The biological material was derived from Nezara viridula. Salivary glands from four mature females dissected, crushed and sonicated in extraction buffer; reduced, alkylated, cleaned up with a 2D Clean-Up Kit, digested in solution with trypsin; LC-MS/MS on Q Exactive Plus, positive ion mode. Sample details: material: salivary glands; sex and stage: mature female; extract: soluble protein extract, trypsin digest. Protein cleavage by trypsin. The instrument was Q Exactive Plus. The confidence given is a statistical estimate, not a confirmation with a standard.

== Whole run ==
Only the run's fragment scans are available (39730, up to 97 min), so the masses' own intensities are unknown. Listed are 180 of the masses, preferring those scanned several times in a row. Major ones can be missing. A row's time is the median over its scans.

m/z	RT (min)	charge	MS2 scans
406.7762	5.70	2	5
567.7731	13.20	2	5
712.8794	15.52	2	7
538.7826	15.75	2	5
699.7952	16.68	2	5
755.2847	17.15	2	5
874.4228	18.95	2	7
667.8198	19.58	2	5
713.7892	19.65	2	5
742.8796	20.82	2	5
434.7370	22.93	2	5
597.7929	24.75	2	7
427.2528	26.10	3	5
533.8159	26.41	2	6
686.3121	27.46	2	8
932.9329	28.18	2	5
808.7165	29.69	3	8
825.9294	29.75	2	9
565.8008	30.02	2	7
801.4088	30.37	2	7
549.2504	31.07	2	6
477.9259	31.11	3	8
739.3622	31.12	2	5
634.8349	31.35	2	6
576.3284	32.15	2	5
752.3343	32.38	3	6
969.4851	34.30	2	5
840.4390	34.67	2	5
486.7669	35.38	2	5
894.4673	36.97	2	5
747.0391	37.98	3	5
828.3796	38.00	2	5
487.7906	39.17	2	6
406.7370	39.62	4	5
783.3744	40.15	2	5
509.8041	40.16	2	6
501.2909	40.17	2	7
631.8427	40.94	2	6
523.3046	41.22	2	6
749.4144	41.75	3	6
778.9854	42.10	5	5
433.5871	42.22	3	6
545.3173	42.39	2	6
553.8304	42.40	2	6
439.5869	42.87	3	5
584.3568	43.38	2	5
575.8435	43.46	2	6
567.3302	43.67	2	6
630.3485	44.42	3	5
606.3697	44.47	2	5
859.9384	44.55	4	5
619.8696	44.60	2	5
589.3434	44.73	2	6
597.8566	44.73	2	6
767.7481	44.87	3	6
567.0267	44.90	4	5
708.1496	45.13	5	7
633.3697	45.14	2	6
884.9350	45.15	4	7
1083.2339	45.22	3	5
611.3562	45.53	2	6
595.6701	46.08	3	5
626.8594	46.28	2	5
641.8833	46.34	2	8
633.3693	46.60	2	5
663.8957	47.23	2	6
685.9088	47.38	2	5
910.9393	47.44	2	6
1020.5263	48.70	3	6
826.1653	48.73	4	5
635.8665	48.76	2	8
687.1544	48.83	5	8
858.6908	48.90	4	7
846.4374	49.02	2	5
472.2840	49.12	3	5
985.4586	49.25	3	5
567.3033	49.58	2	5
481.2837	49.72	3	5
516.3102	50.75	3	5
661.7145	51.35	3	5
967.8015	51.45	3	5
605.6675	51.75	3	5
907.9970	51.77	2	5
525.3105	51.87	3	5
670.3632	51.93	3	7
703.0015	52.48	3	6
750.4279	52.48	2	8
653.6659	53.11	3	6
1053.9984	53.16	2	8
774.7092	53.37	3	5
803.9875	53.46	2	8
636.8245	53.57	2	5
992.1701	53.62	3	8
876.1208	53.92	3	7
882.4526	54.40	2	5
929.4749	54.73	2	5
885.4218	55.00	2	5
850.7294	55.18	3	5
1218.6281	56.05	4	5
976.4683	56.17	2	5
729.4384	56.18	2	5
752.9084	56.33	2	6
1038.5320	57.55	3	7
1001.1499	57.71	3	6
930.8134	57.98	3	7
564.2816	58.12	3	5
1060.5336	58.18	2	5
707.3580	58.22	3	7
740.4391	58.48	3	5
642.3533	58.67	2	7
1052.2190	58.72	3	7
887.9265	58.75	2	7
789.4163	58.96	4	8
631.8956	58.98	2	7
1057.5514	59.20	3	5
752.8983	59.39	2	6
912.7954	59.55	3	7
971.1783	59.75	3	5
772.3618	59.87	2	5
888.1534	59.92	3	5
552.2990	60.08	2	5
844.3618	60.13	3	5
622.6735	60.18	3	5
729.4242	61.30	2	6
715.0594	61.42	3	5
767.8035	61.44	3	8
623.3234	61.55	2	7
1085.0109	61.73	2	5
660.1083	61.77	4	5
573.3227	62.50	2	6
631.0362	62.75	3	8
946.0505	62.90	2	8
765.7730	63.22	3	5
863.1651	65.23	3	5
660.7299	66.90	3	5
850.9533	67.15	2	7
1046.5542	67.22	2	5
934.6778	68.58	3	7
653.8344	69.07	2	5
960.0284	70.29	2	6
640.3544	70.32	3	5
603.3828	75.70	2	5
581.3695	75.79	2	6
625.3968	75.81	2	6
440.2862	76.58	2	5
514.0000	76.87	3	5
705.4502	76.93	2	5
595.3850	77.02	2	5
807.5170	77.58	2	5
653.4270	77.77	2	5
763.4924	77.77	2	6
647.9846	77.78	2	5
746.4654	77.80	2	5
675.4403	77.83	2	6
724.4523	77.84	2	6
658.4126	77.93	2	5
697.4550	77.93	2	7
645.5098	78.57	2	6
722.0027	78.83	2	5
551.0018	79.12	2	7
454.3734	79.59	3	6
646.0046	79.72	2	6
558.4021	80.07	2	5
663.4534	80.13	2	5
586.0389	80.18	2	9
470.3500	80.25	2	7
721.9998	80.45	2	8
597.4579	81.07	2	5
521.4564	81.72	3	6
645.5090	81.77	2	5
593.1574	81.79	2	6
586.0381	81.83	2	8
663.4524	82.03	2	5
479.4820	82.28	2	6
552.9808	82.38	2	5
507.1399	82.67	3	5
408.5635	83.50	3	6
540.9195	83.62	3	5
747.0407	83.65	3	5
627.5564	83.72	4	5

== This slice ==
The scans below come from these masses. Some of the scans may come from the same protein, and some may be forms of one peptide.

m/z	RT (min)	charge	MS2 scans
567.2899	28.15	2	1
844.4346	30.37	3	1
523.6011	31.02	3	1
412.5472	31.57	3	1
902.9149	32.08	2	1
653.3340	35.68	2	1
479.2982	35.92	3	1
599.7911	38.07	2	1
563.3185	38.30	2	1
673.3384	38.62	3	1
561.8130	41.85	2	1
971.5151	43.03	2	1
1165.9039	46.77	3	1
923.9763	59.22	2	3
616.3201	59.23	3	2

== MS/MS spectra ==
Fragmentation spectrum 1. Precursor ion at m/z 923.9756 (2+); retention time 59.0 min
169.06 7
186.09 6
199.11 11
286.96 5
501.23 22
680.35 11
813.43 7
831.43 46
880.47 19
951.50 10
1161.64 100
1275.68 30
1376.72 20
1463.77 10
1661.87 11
Top hit: GQPTSTNPIASIFAWTR - firm
Ions assigned: {"680.35": "y5+", "880.47": "y7+", "951.50": "y8+", "1161.64": "y10+", "1275.68": "y11+", "1376.72": "y12+", "1463.77": "y13+", "1661.87": "y15+", "831.43": "y15++", "186.09": "b2+", "169.06": "b2-NH3+", "199.11": "int. PT", "501.23": "int. PTSTN"}

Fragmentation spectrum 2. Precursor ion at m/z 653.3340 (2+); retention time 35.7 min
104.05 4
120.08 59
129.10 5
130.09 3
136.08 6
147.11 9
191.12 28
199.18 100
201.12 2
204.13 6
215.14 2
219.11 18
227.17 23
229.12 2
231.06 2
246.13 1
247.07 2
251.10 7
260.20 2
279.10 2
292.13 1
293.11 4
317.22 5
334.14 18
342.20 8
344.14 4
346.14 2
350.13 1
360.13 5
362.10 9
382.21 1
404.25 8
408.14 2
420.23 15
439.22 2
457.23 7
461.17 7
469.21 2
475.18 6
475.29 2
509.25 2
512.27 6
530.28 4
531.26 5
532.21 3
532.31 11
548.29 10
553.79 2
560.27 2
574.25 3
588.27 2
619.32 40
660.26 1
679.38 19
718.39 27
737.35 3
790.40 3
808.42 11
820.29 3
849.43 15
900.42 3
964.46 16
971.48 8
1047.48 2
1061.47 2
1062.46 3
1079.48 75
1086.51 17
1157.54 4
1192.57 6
Top hit: LIDDMVAQC[Carbamidomethyl]LK - firm
Ions assigned: {"147.11": "y1+", "260.20": "y2+", "420.23": "y3+", "548.29": "y4+", "619.32": "y5+", "718.39": "y6+", "849.43": "y7+", "964.46": "y8+", "1079.48": "y9+", "1192.57": "y10+", "227.17": "b2+", "342.20": "b3+", "457.23": "b4+", "588.27": "b5+", "129.10": "y1-H2O+", "130.09": "y1-NH3+", "530.28": "y4-H2O+", "531.26": "y4-NH3+", "1061.47": "y9-H2O+", "1062.46": "y9-NH3+", "439.22": "b4-H2O+", "199.18": "a2+", "560.27": "a5+", "201.12": "int. ID-CO", "229.12": "int. ID", "231.06": "int. DD", "247.07": "int. DM", "344.14": "int. IDD", "346.14": "int. DMV", "360.13": "int. AQC[Carbamidomethyl]", "362.10": "int. DDM", "461.17": "int. DDMV", "475.18": "int. IDDM", "104.05": "immonium M"}
Further peaks fit a co-eluting peptide: FADYEFGASLGK, charge 2, m/z 652.81; its peaks: y2+ 204.13, b2+ 219.11, y3+ 317.22, b3+ 334.14, y4+ 404.25, y5+ 475.29, y6+ 532.31, y7+ 679.38, y8+ 808.42, y9+ 971.48, y10+ 1086.51, y11+ 1157.54

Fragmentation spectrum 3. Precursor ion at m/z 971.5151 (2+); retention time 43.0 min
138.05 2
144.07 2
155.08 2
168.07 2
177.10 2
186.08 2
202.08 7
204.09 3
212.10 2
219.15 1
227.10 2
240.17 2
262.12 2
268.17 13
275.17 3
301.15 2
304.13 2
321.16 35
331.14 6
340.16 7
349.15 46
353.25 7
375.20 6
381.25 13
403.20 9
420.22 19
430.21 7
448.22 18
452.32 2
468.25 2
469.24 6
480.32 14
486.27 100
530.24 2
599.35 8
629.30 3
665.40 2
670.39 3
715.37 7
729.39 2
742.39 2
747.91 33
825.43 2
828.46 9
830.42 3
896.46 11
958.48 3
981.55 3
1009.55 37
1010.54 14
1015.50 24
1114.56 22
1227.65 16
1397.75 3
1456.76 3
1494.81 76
Top hit: SGGFVPGLIVGQC[Carbamidomethyl]AIPNQK - firm
Ions assigned: {"275.17": "y2+", "486.27": "y4+", "599.35": "y5+", "670.39": "y6+", "830.42": "y7+", "958.48": "y8+", "1015.50": "y9+", "1114.56": "y10+", "1227.65": "y11+", "1397.75": "y13+", "1494.81": "y14+", "747.91": "y14++", "202.08": "b3+", "349.15": "b4+", "448.22": "b5+", "715.37": "b8+", "828.46": "b9+", "1456.76": "b15+", "468.25": "y4-H2O+", "469.24": "y4-NH3+", "331.14": "b4-H2O+", "430.21": "b5-H2O+", "321.16": "a4+", "420.22": "a5+", "155.08": "int. PG", "212.10": "int. PN", "262.12": "int. GGF", "268.17": "int. PGL", "340.16": "int. PNQ", "381.25": "int. PGLI", "480.32": "int. PGLIV"}

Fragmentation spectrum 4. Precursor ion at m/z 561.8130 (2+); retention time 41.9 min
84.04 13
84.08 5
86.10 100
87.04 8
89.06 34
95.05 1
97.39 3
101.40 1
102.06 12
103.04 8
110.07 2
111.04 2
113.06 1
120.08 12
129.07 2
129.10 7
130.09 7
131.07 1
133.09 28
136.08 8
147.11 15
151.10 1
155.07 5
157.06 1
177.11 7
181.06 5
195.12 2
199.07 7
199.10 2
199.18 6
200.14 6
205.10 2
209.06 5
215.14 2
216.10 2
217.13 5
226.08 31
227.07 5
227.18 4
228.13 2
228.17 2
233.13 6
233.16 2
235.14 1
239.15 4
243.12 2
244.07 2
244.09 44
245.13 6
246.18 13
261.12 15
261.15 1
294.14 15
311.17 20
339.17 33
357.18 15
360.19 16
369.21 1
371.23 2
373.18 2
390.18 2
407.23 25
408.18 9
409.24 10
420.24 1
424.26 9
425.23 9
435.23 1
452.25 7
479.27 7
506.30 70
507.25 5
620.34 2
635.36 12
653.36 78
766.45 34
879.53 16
Top hit: ENLIFPYVK - firm
Ions assigned: {"147.11": "y1+", "246.18": "y2+", "409.24": "y3+", "506.30": "y4+", "653.36": "y5+", "766.45": "y6+", "879.53": "y7+", "244.09": "b2+", "357.18": "b3+", "129.10": "y1-H2O+", "130.09": "y1-NH3+", "228.17": "y2-H2O+", "226.08": "b2-H2O+", "227.07": "b2-NH3+", "339.17": "b3-H2O+", "452.25": "b4-H2O+", "102.06": "a1+", "216.10": "a2+", "199.18": "int. LI-CO", "200.14": "int. NL-CO", "217.13": "int. FP-CO", "227.18": "int. LI", "228.13": "int. NL", "233.13": "int. PY-CO", "245.13": "int. FP", "261.12": "int. PY", "360.19": "int. PYV", "84.04": "immonium E-H2O", "84.08": "immonium K-NH3", "86.10": "immonium L/I", "120.08": "immonium F", "136.08": "immonium Y"}

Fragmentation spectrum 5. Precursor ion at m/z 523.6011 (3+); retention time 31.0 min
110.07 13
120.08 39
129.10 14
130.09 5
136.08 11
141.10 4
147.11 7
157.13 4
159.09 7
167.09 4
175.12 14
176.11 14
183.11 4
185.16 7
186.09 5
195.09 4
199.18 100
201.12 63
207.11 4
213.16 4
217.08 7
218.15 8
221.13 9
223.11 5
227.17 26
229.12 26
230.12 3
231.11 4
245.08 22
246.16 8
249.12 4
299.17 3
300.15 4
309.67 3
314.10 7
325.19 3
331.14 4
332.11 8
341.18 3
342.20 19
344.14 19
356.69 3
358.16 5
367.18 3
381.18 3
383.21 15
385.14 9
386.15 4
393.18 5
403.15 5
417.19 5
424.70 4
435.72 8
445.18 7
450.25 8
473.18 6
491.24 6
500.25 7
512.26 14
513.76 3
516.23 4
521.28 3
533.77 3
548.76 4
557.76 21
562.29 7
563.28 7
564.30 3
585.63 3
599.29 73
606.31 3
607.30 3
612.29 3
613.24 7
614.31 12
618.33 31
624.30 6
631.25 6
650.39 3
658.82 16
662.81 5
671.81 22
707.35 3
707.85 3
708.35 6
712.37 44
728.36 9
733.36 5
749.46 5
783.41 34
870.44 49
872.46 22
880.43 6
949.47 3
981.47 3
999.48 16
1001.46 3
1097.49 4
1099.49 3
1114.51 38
Top hit: LLDIDESAISEHAR - firm
Ions assigned: {"175.12": "y1+", "246.16": "y2+", "383.21": "y3+", "512.26": "y4+", "599.29": "y5+", "300.15": "y5++", "712.37": "y6+", "356.69": "y6++", "783.41": "y7+", "870.44": "y8+", "435.72": "y8++", "999.48": "y9+", "500.25": "y9++", "1114.51": "y10+", "557.76": "y10++", "614.31": "y11++", "671.81": "y12++", "728.36": "y13++", "227.17": "b2+", "342.20": "b3+", "981.47": "y9-H2O+", "491.24": "y9-H2O++", "1097.49": "y10-NH3+", "548.76": "y10-H2O++", "662.81": "y12-H2O++", "199.18": "a2+", "183.11": "int. IS-H2O", "201.12": "int. IS", "217.08": "int. ES", "229.12": "int. LD", "245.08": "int. DE", "314.10": "int. DES-H2O", "332.11": "int. DES", "344.14": "int. DID", "403.15": "int. DESA", "110.07": "immonium H"}

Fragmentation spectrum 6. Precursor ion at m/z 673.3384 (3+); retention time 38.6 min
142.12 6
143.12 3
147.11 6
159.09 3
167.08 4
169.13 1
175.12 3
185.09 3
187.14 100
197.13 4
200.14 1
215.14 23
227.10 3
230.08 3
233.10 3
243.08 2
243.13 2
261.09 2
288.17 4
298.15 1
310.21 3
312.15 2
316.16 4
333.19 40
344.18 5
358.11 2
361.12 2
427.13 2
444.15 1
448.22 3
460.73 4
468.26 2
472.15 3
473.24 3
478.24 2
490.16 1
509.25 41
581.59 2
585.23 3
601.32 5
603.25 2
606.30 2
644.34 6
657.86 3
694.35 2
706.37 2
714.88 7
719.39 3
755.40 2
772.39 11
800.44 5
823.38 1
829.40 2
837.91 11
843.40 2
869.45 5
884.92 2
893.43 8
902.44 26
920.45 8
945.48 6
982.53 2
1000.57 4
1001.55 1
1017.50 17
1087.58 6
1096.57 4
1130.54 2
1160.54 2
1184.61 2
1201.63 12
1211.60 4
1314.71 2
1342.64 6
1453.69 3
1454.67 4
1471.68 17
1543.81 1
Top hit: TIEMDNLNSSIRPVDWK - firm
Ions assigned: {"147.11": "y1+", "333.19": "y2+", "448.22": "y3+", "644.34": "y5+", "800.44": "y6+", "1087.58": "y9+", "1201.63": "y10+", "601.32": "y10++", "1314.71": "y11+", "657.86": "y11++", "714.88": "y12++", "772.39": "y13++", "837.91": "y14++", "902.44": "y15++", "215.14": "b2+", "344.18": "b3+", "316.16": "y2-NH3+", "1184.61": "y10-NH3+", "706.37": "y12-NH3++", "829.40": "y14-NH3++", "893.43": "y15-H2O++", "197.13": "b2-H2O+", "187.14": "a2+", "230.08": "int. DN", "233.10": "int. EM-CO", "243.08": "int. EM-H2O", "243.13": "int. IE", "261.09": "int. EM", "312.15": "int. PVD", "361.12": "int. MDN", "468.26": "int. RPVD", "490.16": "int. EMDN", "159.09": "immonium W"}

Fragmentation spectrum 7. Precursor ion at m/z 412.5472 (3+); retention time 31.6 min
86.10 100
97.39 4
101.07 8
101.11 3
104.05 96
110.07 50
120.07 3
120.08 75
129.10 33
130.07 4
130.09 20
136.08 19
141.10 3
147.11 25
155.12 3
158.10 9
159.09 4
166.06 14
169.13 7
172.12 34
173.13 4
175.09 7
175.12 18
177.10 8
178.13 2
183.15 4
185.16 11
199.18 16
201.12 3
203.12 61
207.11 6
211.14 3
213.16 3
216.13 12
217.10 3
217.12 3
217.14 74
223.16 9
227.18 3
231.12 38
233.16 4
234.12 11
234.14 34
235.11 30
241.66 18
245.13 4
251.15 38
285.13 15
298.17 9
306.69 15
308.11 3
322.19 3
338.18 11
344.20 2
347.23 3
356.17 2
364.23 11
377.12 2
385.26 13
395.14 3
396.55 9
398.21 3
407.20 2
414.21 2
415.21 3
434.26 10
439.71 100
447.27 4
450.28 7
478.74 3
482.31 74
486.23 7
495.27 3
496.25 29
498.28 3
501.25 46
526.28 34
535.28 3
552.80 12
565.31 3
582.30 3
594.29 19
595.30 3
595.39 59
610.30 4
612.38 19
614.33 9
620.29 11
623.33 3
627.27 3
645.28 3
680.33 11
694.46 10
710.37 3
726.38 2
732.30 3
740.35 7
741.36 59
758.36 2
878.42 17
Top hit: MILHFC[Carbamidomethyl]SISK - firm
Ions assigned: {"147.11": "y1+", "234.14": "y2+", "347.23": "y3+", "434.26": "y4+", "594.29": "y5+", "741.36": "y6+", "878.42": "y7+", "439.71": "y7++", "496.25": "y8++", "552.80": "y9++", "245.13": "b2+", "495.27": "b4+", "129.10": "y1-H2O+", "130.09": "y1-NH3+", "216.13": "y2-H2O+", "217.12": "y2-NH3+", "217.14": "a2+", "173.13": "int. SI-CO", "199.18": "int. IL-CO", "201.12": "int. SI", "223.16": "int. LH-CO", "227.18": "int. IL", "251.15": "int. LH", "285.13": "int. HF", "308.11": "int. FC[Carbamidomethyl]", "364.23": "int. ILH", "377.12": "int. FC[Carbamidomethyl]S-H2O", "395.14": "int. FC[Carbamidomethyl]S", "398.21": "int. LHF", "86.10": "immonium L/I", "101.11": "immonium K", "104.05": "immonium M", "110.07": "immonium H", "120.08": "immonium F"}

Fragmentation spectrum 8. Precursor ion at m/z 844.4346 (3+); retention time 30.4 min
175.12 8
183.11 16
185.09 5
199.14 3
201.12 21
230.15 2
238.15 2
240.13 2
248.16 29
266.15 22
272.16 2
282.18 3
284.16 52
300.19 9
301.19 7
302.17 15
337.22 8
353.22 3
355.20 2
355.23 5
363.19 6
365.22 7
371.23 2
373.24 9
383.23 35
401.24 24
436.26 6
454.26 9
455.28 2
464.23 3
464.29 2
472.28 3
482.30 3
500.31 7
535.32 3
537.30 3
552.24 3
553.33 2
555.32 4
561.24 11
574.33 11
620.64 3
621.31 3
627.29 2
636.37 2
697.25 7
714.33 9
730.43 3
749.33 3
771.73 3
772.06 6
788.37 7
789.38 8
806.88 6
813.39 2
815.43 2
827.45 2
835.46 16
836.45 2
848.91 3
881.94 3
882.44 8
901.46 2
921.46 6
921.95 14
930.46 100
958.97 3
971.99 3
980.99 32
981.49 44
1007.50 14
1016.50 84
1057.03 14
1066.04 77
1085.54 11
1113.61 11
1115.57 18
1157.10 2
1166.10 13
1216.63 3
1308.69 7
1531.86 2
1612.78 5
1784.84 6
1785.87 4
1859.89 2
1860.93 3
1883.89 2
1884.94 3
Top hit: VTTVVATPGQGPDRPLEVSYTDTK - firm
Ions assigned: {"248.16": "y2+", "363.19": "y3+", "464.23": "y4+", "627.29": "y5+", "714.33": "y6+", "813.39": "y7+", "1308.69": "y11+", "789.38": "y14++", "881.94": "y16++", "1859.89": "y17+", "930.46": "y17++", "980.99": "y18++", "1016.50": "y19++", "1066.04": "y20++", "1115.57": "y21++", "1166.10": "y22++", "1216.63": "y23++", "201.12": "b2+", "302.17": "b3+", "401.24": "b4+", "500.31": "b5+", "230.15": "y2-H2O+", "921.46": "y17-H2O++", "921.95": "y17-NH3++", "971.99": "y18-H2O++", "1007.50": "y19-H2O++", "1057.03": "y20-H2O++", "1157.10": "y22-H2O++", "183.11": "b2-H2O+", "284.16": "b3-H2O+", "383.23": "b4-H2O+", "482.30": "b5-H2O+", "553.33": "b6-H2O+", "373.24": "a4+", "199.14": "int. VV", "272.16": "int. VAT", "282.18": "int. TVV-H2O", "300.19": "int. TVV", "371.23": "int. TVVA", "552.24": "int. PGQGPD", "981.49": "y18++ isotope"}

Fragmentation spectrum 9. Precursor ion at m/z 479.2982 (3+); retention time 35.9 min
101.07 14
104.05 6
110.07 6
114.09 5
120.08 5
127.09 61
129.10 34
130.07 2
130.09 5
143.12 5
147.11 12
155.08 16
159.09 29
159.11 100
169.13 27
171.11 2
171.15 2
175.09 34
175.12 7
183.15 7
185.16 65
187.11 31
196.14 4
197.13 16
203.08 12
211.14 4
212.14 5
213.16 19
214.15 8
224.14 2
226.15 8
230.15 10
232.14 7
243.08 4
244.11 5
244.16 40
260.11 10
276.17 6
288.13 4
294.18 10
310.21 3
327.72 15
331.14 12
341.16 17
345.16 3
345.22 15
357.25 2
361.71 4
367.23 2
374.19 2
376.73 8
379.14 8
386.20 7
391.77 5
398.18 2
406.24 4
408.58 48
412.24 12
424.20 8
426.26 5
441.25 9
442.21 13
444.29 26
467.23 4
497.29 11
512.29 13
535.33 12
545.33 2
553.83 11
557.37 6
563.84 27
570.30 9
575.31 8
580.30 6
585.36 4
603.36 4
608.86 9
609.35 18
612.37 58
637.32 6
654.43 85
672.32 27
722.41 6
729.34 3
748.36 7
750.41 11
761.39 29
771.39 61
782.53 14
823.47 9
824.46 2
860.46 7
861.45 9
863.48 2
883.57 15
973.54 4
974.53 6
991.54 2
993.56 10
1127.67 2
Top hit: IVPGWTKPIVIGR - firm
Ions assigned: {"175.12": "y1+", "232.14": "y2+", "345.22": "y3+", "444.29": "y4+", "557.37": "y5+", "654.43": "y6+", "327.72": "y6++", "782.53": "y7+", "391.77": "y7++", "883.57": "y8+", "535.33": "y9++", "563.84": "y10++", "612.37": "y11++", "408.58": "y11+++", "213.16": "b2+", "310.21": "b3+", "367.23": "b4+", "603.36": "y11-H2O++", "185.16": "a2+", "341.16": "int. PGW", "345.16": "int. GWT", "442.21": "int. PGWT", "570.30": "int. PGWTK", "159.09": "immonium W"}
Further peaks fit a co-eluting peptide: AMQLGITHDILPK, charge 3, m/z 479.60; its peaks: y1+ 147.11, b2+ 203.08, y2+ 244.16, b3+ 331.14, y3+ 357.25, y5+ 585.36, y6+ 722.41

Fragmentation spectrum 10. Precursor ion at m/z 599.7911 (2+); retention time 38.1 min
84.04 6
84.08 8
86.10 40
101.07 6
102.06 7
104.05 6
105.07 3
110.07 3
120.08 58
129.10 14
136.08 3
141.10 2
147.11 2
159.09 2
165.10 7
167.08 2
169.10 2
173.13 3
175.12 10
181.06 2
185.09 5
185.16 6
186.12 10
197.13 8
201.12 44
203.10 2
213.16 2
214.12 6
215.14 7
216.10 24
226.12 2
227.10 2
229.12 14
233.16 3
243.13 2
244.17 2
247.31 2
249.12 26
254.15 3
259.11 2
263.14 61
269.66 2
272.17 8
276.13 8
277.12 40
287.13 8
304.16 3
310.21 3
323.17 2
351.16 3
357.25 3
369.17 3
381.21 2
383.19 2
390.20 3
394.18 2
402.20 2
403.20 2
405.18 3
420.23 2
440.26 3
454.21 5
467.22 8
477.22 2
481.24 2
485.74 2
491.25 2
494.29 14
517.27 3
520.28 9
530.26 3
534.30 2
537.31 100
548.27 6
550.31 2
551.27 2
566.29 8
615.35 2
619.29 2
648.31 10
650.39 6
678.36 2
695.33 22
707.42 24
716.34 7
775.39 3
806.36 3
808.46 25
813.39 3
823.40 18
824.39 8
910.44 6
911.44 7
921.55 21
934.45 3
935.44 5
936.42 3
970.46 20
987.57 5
Top hit: DIFQEVYER - firm
Ions assigned: {"175.12": "y1+", "304.16": "y2+", "467.22": "y3+", "566.29": "y4+", "695.33": "y5+", "823.40": "y6+", "970.46": "y7+", "485.74": "y7++", "229.12": "b2+", "287.13": "y2-NH3+", "806.36": "y6-NH3+", "403.20": "y6-H2O++", "477.22": "y7-NH3++", "201.12": "a2+", "405.18": "int. FQE", "84.04": "immonium E-H2O", "86.10": "immonium L/I", "101.07": "immonium Q", "102.06": "immonium E", "120.08": "immonium F", "136.08": "immonium Y"}

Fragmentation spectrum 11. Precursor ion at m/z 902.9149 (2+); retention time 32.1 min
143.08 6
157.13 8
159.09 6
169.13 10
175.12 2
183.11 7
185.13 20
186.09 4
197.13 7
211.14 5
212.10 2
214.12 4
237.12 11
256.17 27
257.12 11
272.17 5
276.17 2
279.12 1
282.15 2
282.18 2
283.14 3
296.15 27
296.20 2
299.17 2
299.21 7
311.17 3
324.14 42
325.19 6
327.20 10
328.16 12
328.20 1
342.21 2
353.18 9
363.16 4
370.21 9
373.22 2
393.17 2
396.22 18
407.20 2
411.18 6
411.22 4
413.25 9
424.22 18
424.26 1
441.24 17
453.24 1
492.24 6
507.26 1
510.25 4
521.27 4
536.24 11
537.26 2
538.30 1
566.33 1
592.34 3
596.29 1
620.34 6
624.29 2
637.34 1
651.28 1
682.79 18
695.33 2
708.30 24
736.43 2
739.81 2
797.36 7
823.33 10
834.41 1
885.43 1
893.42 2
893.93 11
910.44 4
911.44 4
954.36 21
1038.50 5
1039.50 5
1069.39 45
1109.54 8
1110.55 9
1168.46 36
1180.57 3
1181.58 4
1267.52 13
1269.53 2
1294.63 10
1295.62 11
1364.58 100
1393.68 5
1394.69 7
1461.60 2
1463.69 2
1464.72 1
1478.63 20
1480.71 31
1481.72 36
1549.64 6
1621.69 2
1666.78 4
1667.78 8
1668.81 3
Top hit: IAAANPVVDMDGDEMTR - firm
Ions assigned: {"175.12": "y1+", "276.17": "y2+", "407.20": "y3+", "536.24": "y4+", "651.28": "y5+", "708.30": "y6+", "823.33": "y7+", "954.36": "y8+", "1069.39": "y9+", "1168.46": "y10+", "1267.52": "y11+", "1364.58": "y12+", "682.79": "y12++", "1478.63": "y13+", "739.81": "y13++", "1549.64": "y14+", "185.13": "b2+", "256.17": "b3+", "327.20": "b4+", "441.24": "b5+", "538.30": "b6+", "736.43": "b8+", "1461.60": "y13-NH3+", "424.22": "b5-NH3+", "521.27": "b6-NH3+", "620.34": "b7-NH3+", "157.13": "a2+", "299.21": "a4+", "413.25": "a5+", "143.08": "int. AA", "169.13": "int. PV-CO", "186.09": "int. AN", "197.13": "int. PV", "212.10": "int. NP", "214.12": "int. AAA", "257.12": "int. AAN", "283.14": "int. ANP", "296.20": "int. PVV", "311.17": "int. NPV", "328.16": "int. AAAN", "411.22": "int. PVVD"}
Further peaks fit a co-eluting peptide: HWSVNAAQIC[Carbamidomethyl]TYTPR, charge 2, m/z 902.43; its peaks: y2+ 272.17, b2+ 324.14, y3+ 373.22, b3+ 411.18, b4+ 510.25, b5+ 624.29, b6+ 695.33, y6+ 797.36, y7+ 910.44, y8+ 1038.50, y9+ 1109.54, y10+ 1180.57, y11+ 1294.63, y12+ 1393.68, y13+ 1480.71

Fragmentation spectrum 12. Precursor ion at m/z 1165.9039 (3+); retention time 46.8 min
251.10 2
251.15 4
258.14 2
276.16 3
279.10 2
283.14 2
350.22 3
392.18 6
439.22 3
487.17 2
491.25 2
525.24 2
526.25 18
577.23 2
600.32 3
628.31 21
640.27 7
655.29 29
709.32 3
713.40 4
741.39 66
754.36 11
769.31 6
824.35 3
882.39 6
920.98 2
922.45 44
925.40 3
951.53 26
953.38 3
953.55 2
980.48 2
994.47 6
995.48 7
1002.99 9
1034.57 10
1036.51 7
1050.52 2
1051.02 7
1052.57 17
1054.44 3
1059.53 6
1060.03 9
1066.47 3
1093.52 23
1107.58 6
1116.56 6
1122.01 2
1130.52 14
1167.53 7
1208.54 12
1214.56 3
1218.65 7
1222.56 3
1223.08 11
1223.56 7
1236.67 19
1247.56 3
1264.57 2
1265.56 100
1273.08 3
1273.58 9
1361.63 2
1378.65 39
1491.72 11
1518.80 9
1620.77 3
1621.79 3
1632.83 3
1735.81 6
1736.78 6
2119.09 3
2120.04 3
Top hit: DYIVHLPITPSPGQNQDELIGDGNPAVESYEK - firm
Ions assigned: {"276.16": "y2+", "439.22": "y3+", "526.25": "y4+", "655.29": "y5+", "754.36": "y6+", "922.45": "y8+", "1036.51": "y9+", "1093.52": "y10+", "1208.54": "y11+", "1265.56": "y12+", "1378.65": "y13+", "1491.72": "y14+", "1620.77": "y15+", "1735.81": "y16+", "1130.52": "y21++", "1222.56": "y23++", "1273.08": "y24++", "279.10": "b2+", "392.18": "b3+", "491.25": "b4+", "628.31": "b5+", "741.39": "b6+", "951.53": "b8+", "1052.57": "b9+", "1236.67": "b11+", "1518.80": "b14+", "1632.83": "b15+", "1002.99": "b18++", "1059.53": "b19++", "258.14": "y2-H2O+", "1247.56": "y12-H2O+", "1361.63": "y13-NH3+", "1122.01": "y21-NH3++", "1264.57": "y24-NH3++", "1034.57": "b9-H2O+", "1218.65": "b11-H2O+", "994.47": "b18-NH3++", "1050.52": "b19-H2O++", "1051.02": "b19-NH3++", "251.10": "a2+", "600.32": "a5+", "713.40": "a6+", "251.15": "int. HL", "283.14": "int. PGQ", "350.22": "int. IVH", "487.17": "int. NQDE", "525.24": "int. PGQNQ", "640.27": "int. PGQNQD", "1060.03": "b19++ isotope", "1273.58": "y24++ isotope"}

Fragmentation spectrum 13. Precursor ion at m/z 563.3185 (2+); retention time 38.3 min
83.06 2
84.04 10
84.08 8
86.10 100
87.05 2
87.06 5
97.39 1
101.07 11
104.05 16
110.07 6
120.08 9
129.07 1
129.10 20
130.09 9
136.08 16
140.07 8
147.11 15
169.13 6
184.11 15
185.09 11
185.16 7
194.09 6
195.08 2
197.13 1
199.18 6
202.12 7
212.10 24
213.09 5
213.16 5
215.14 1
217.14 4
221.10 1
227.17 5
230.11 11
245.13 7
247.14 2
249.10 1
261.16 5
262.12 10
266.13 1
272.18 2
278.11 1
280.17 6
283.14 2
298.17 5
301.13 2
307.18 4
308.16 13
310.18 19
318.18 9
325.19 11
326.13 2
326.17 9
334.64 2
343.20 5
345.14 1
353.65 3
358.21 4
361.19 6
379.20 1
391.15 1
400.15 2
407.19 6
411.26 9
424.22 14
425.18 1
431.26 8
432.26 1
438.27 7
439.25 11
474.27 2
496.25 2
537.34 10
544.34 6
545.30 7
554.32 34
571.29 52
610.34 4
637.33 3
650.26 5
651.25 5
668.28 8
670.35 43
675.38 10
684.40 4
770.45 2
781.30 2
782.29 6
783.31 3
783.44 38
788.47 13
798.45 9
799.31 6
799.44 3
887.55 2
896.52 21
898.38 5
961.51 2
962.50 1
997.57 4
Top hit: QTILVFNYK - firm
Ions assigned: {"147.11": "y1+", "310.18": "y2+", "424.22": "y3+", "571.29": "y4+", "670.35": "y5+", "783.44": "y6+", "896.52": "y7+", "997.57": "y8+", "230.11": "b2+", "343.20": "b3+", "129.10": "y1-H2O+", "130.09": "y1-NH3+", "407.19": "y3-NH3+", "212.10": "b2-H2O+", "213.09": "b2-NH3+", "325.19": "b3-H2O+", "326.17": "b3-NH3+", "438.27": "b4-H2O+", "439.25": "b4-NH3+", "537.34": "b5-H2O+", "684.40": "b6-H2O+", "798.45": "b7-H2O+", "799.44": "b7-NH3+", "961.51": "b8-H2O+", "962.50": "b8-NH3+", "101.07": "a1+", "202.12": "a2+", "554.32": "parent-H2O++", "185.16": "int. LV-CO", "197.13": "int. TI-H2O", "199.18": "int. IL-CO", "213.16": "int. LV", "215.14": "int. TI", "227.17": "int. IL", "247.14": "int. VF", "262.12": "int. FN", "278.11": "int. NY", "361.19": "int. VFN", "474.27": "int. LVFN", "84.04": "immonium Q-NH3", "84.08": "immonium K-NH3", "86.10": "immonium L/I", "87.06": "immonium N", "120.08": "immonium F", "136.08": "immonium Y"}

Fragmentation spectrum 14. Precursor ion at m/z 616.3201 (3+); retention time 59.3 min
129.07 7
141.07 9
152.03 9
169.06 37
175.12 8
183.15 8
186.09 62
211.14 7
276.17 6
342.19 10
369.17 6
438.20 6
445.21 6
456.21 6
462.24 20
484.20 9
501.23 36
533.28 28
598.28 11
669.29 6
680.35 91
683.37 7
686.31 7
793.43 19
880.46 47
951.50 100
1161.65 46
The same neutral mass as scan 1, at another charge and at about the same time. The peaks in common include scan 1's b2+, y5+, y7+, y8+ and y10+.
Top hit: GQPTSTNPIASIFAWTR - firm
Ions assigned: {"175.12": "y1+", "276.17": "y2+", "462.24": "y3+", "533.28": "y4+", "680.35": "y5+", "793.43": "y6+", "880.46": "y7+", "951.50": "y8+", "1161.65": "y10+", "186.09": "b2+", "686.31": "b7+", "169.06": "b2-NH3+", "669.29": "b7-NH3+", "183.15": "int. PI-CO", "211.14": "int. PI", "501.23": "int. PTSTN", "598.28": "int. PTSTNP"}

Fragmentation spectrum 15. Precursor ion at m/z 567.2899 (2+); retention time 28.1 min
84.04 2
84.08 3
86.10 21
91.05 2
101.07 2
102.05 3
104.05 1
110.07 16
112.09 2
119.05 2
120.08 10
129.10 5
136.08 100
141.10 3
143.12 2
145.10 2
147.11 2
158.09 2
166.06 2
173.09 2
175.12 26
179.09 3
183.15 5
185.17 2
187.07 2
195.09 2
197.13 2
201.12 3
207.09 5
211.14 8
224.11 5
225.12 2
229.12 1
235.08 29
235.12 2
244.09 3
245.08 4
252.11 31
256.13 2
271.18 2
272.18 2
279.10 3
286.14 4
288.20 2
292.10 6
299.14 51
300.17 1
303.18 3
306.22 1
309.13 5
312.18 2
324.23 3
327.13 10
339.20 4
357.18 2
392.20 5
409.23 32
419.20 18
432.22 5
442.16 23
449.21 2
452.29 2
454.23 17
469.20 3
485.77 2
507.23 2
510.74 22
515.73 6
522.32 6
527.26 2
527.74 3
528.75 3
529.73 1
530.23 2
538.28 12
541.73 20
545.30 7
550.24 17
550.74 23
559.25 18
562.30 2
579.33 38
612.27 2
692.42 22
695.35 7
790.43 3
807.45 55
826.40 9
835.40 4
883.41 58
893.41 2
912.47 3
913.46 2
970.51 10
Top hit: YYDLGLPHR - firm
Ions assigned: {"175.12": "y1+", "312.18": "y2+", "409.23": "y3+", "522.32": "y4+", "579.33": "y5+", "692.42": "y6+", "807.45": "y7+", "970.51": "y8+", "327.13": "b2+", "442.16": "b3+", "612.27": "b5+", "158.09": "y1-NH3+", "392.20": "y3-NH3+", "299.14": "a2+", "183.15": "int. LP-CO", "201.12": "int. DL-CO", "211.14": "int. LP", "229.12": "int. DL", "235.12": "int. PH", "279.10": "int. YD", "286.14": "int. DLG", "86.10": "immonium L/I", "110.07": "immonium H", "112.09": "immonium R-NH3", "136.08": "immonium Y"}
Further peaks fit a co-eluting peptide: NHGMEFMIR, charge 2, m/z 567.76; its peaks: b2+ 252.11, y2+ 288.20, b3+ 309.13, y5+ 695.35, y6+ 826.40, y7+ 883.41

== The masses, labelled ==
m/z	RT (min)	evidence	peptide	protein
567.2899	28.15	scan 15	YYDLGLPHR	Isocitrate dehydrogenase [NADP] (A0A9P0HHV4)
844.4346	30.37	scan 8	VTTVVATPGQGPDRPLEVSYTDTK	Protein kinase domain-containing protein (A0A9P0EAD6)
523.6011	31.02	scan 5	LLDIDESAISEHAR	Uncharacterized protein (A0A9P0E939)
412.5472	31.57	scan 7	MILHFC[Carbamidomethyl]SISK	Uncharacterized protein (A0A9P0E939)
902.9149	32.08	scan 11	IAAANPVVDMDGDEMTR	Isocitrate dehydrogenase [NADP] (A0A9P0HHV4)
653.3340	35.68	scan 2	LIDDMVAQC[Carbamidomethyl]LK	Isocitrate dehydrogenase [NADP] (A0A9P0HHV4)
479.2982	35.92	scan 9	IVPGWTKPIVIGR	Isocitrate dehydrogenase [NADP] (A0A9P0HHV4)
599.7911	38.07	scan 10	DIFQEVYER	Isocitrate dehydrogenase [NADP] (A0A9P0HHV4)
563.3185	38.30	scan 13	QTILVFNYK	Isocitrate dehydrogenase [NADP] (A0A9P0HHV4)
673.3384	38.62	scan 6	TIEMDNLNSSIRPVDWK	Uncharacterized protein (A0A9P0E939)
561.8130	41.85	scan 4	ENLIFPYVK	Isocitrate dehydrogenase [NADP] (A0A9P0HHV4)
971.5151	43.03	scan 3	SGGFVPGLIVGQC[Carbamidomethyl]AIPNQK	Uncharacterized protein (A0A9P0E939)
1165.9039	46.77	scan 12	DYIVHLPITPSPGQNQDELIGDGNPAVESYEK	Uncharacterized protein (A0A9P0E939)
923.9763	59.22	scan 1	GQPTSTNPIASIFAWTR	Isocitrate dehydrogenase [NADP] (A0A9P0HHV4)
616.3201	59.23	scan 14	GQPTSTNPIASIFAWTR	Isocitrate dehydrogenase [NADP] (A0A9P0HHV4)

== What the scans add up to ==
- Scans 1, 2, 4, 9, 10, 11, 13, 14 and 15: 8 peptides of Isocitrate dehydrogenase [NADP] (NEZAVI_LOCUS11543, A0A9P0HHV4). These scans cover residues 38-54, 62-70, 75-83, 154-166, 198-206, 257-265, 282-292 and 354-370 of its 445 residues.
- Scans 3, 5, 6, 7 and 12: 5 peptides of Uncharacterized protein (NEZAVI_LOCUS3028, A0A9P0E939). These scans cover residues 21-85, 145-154 and 160-176 of its 458 residues.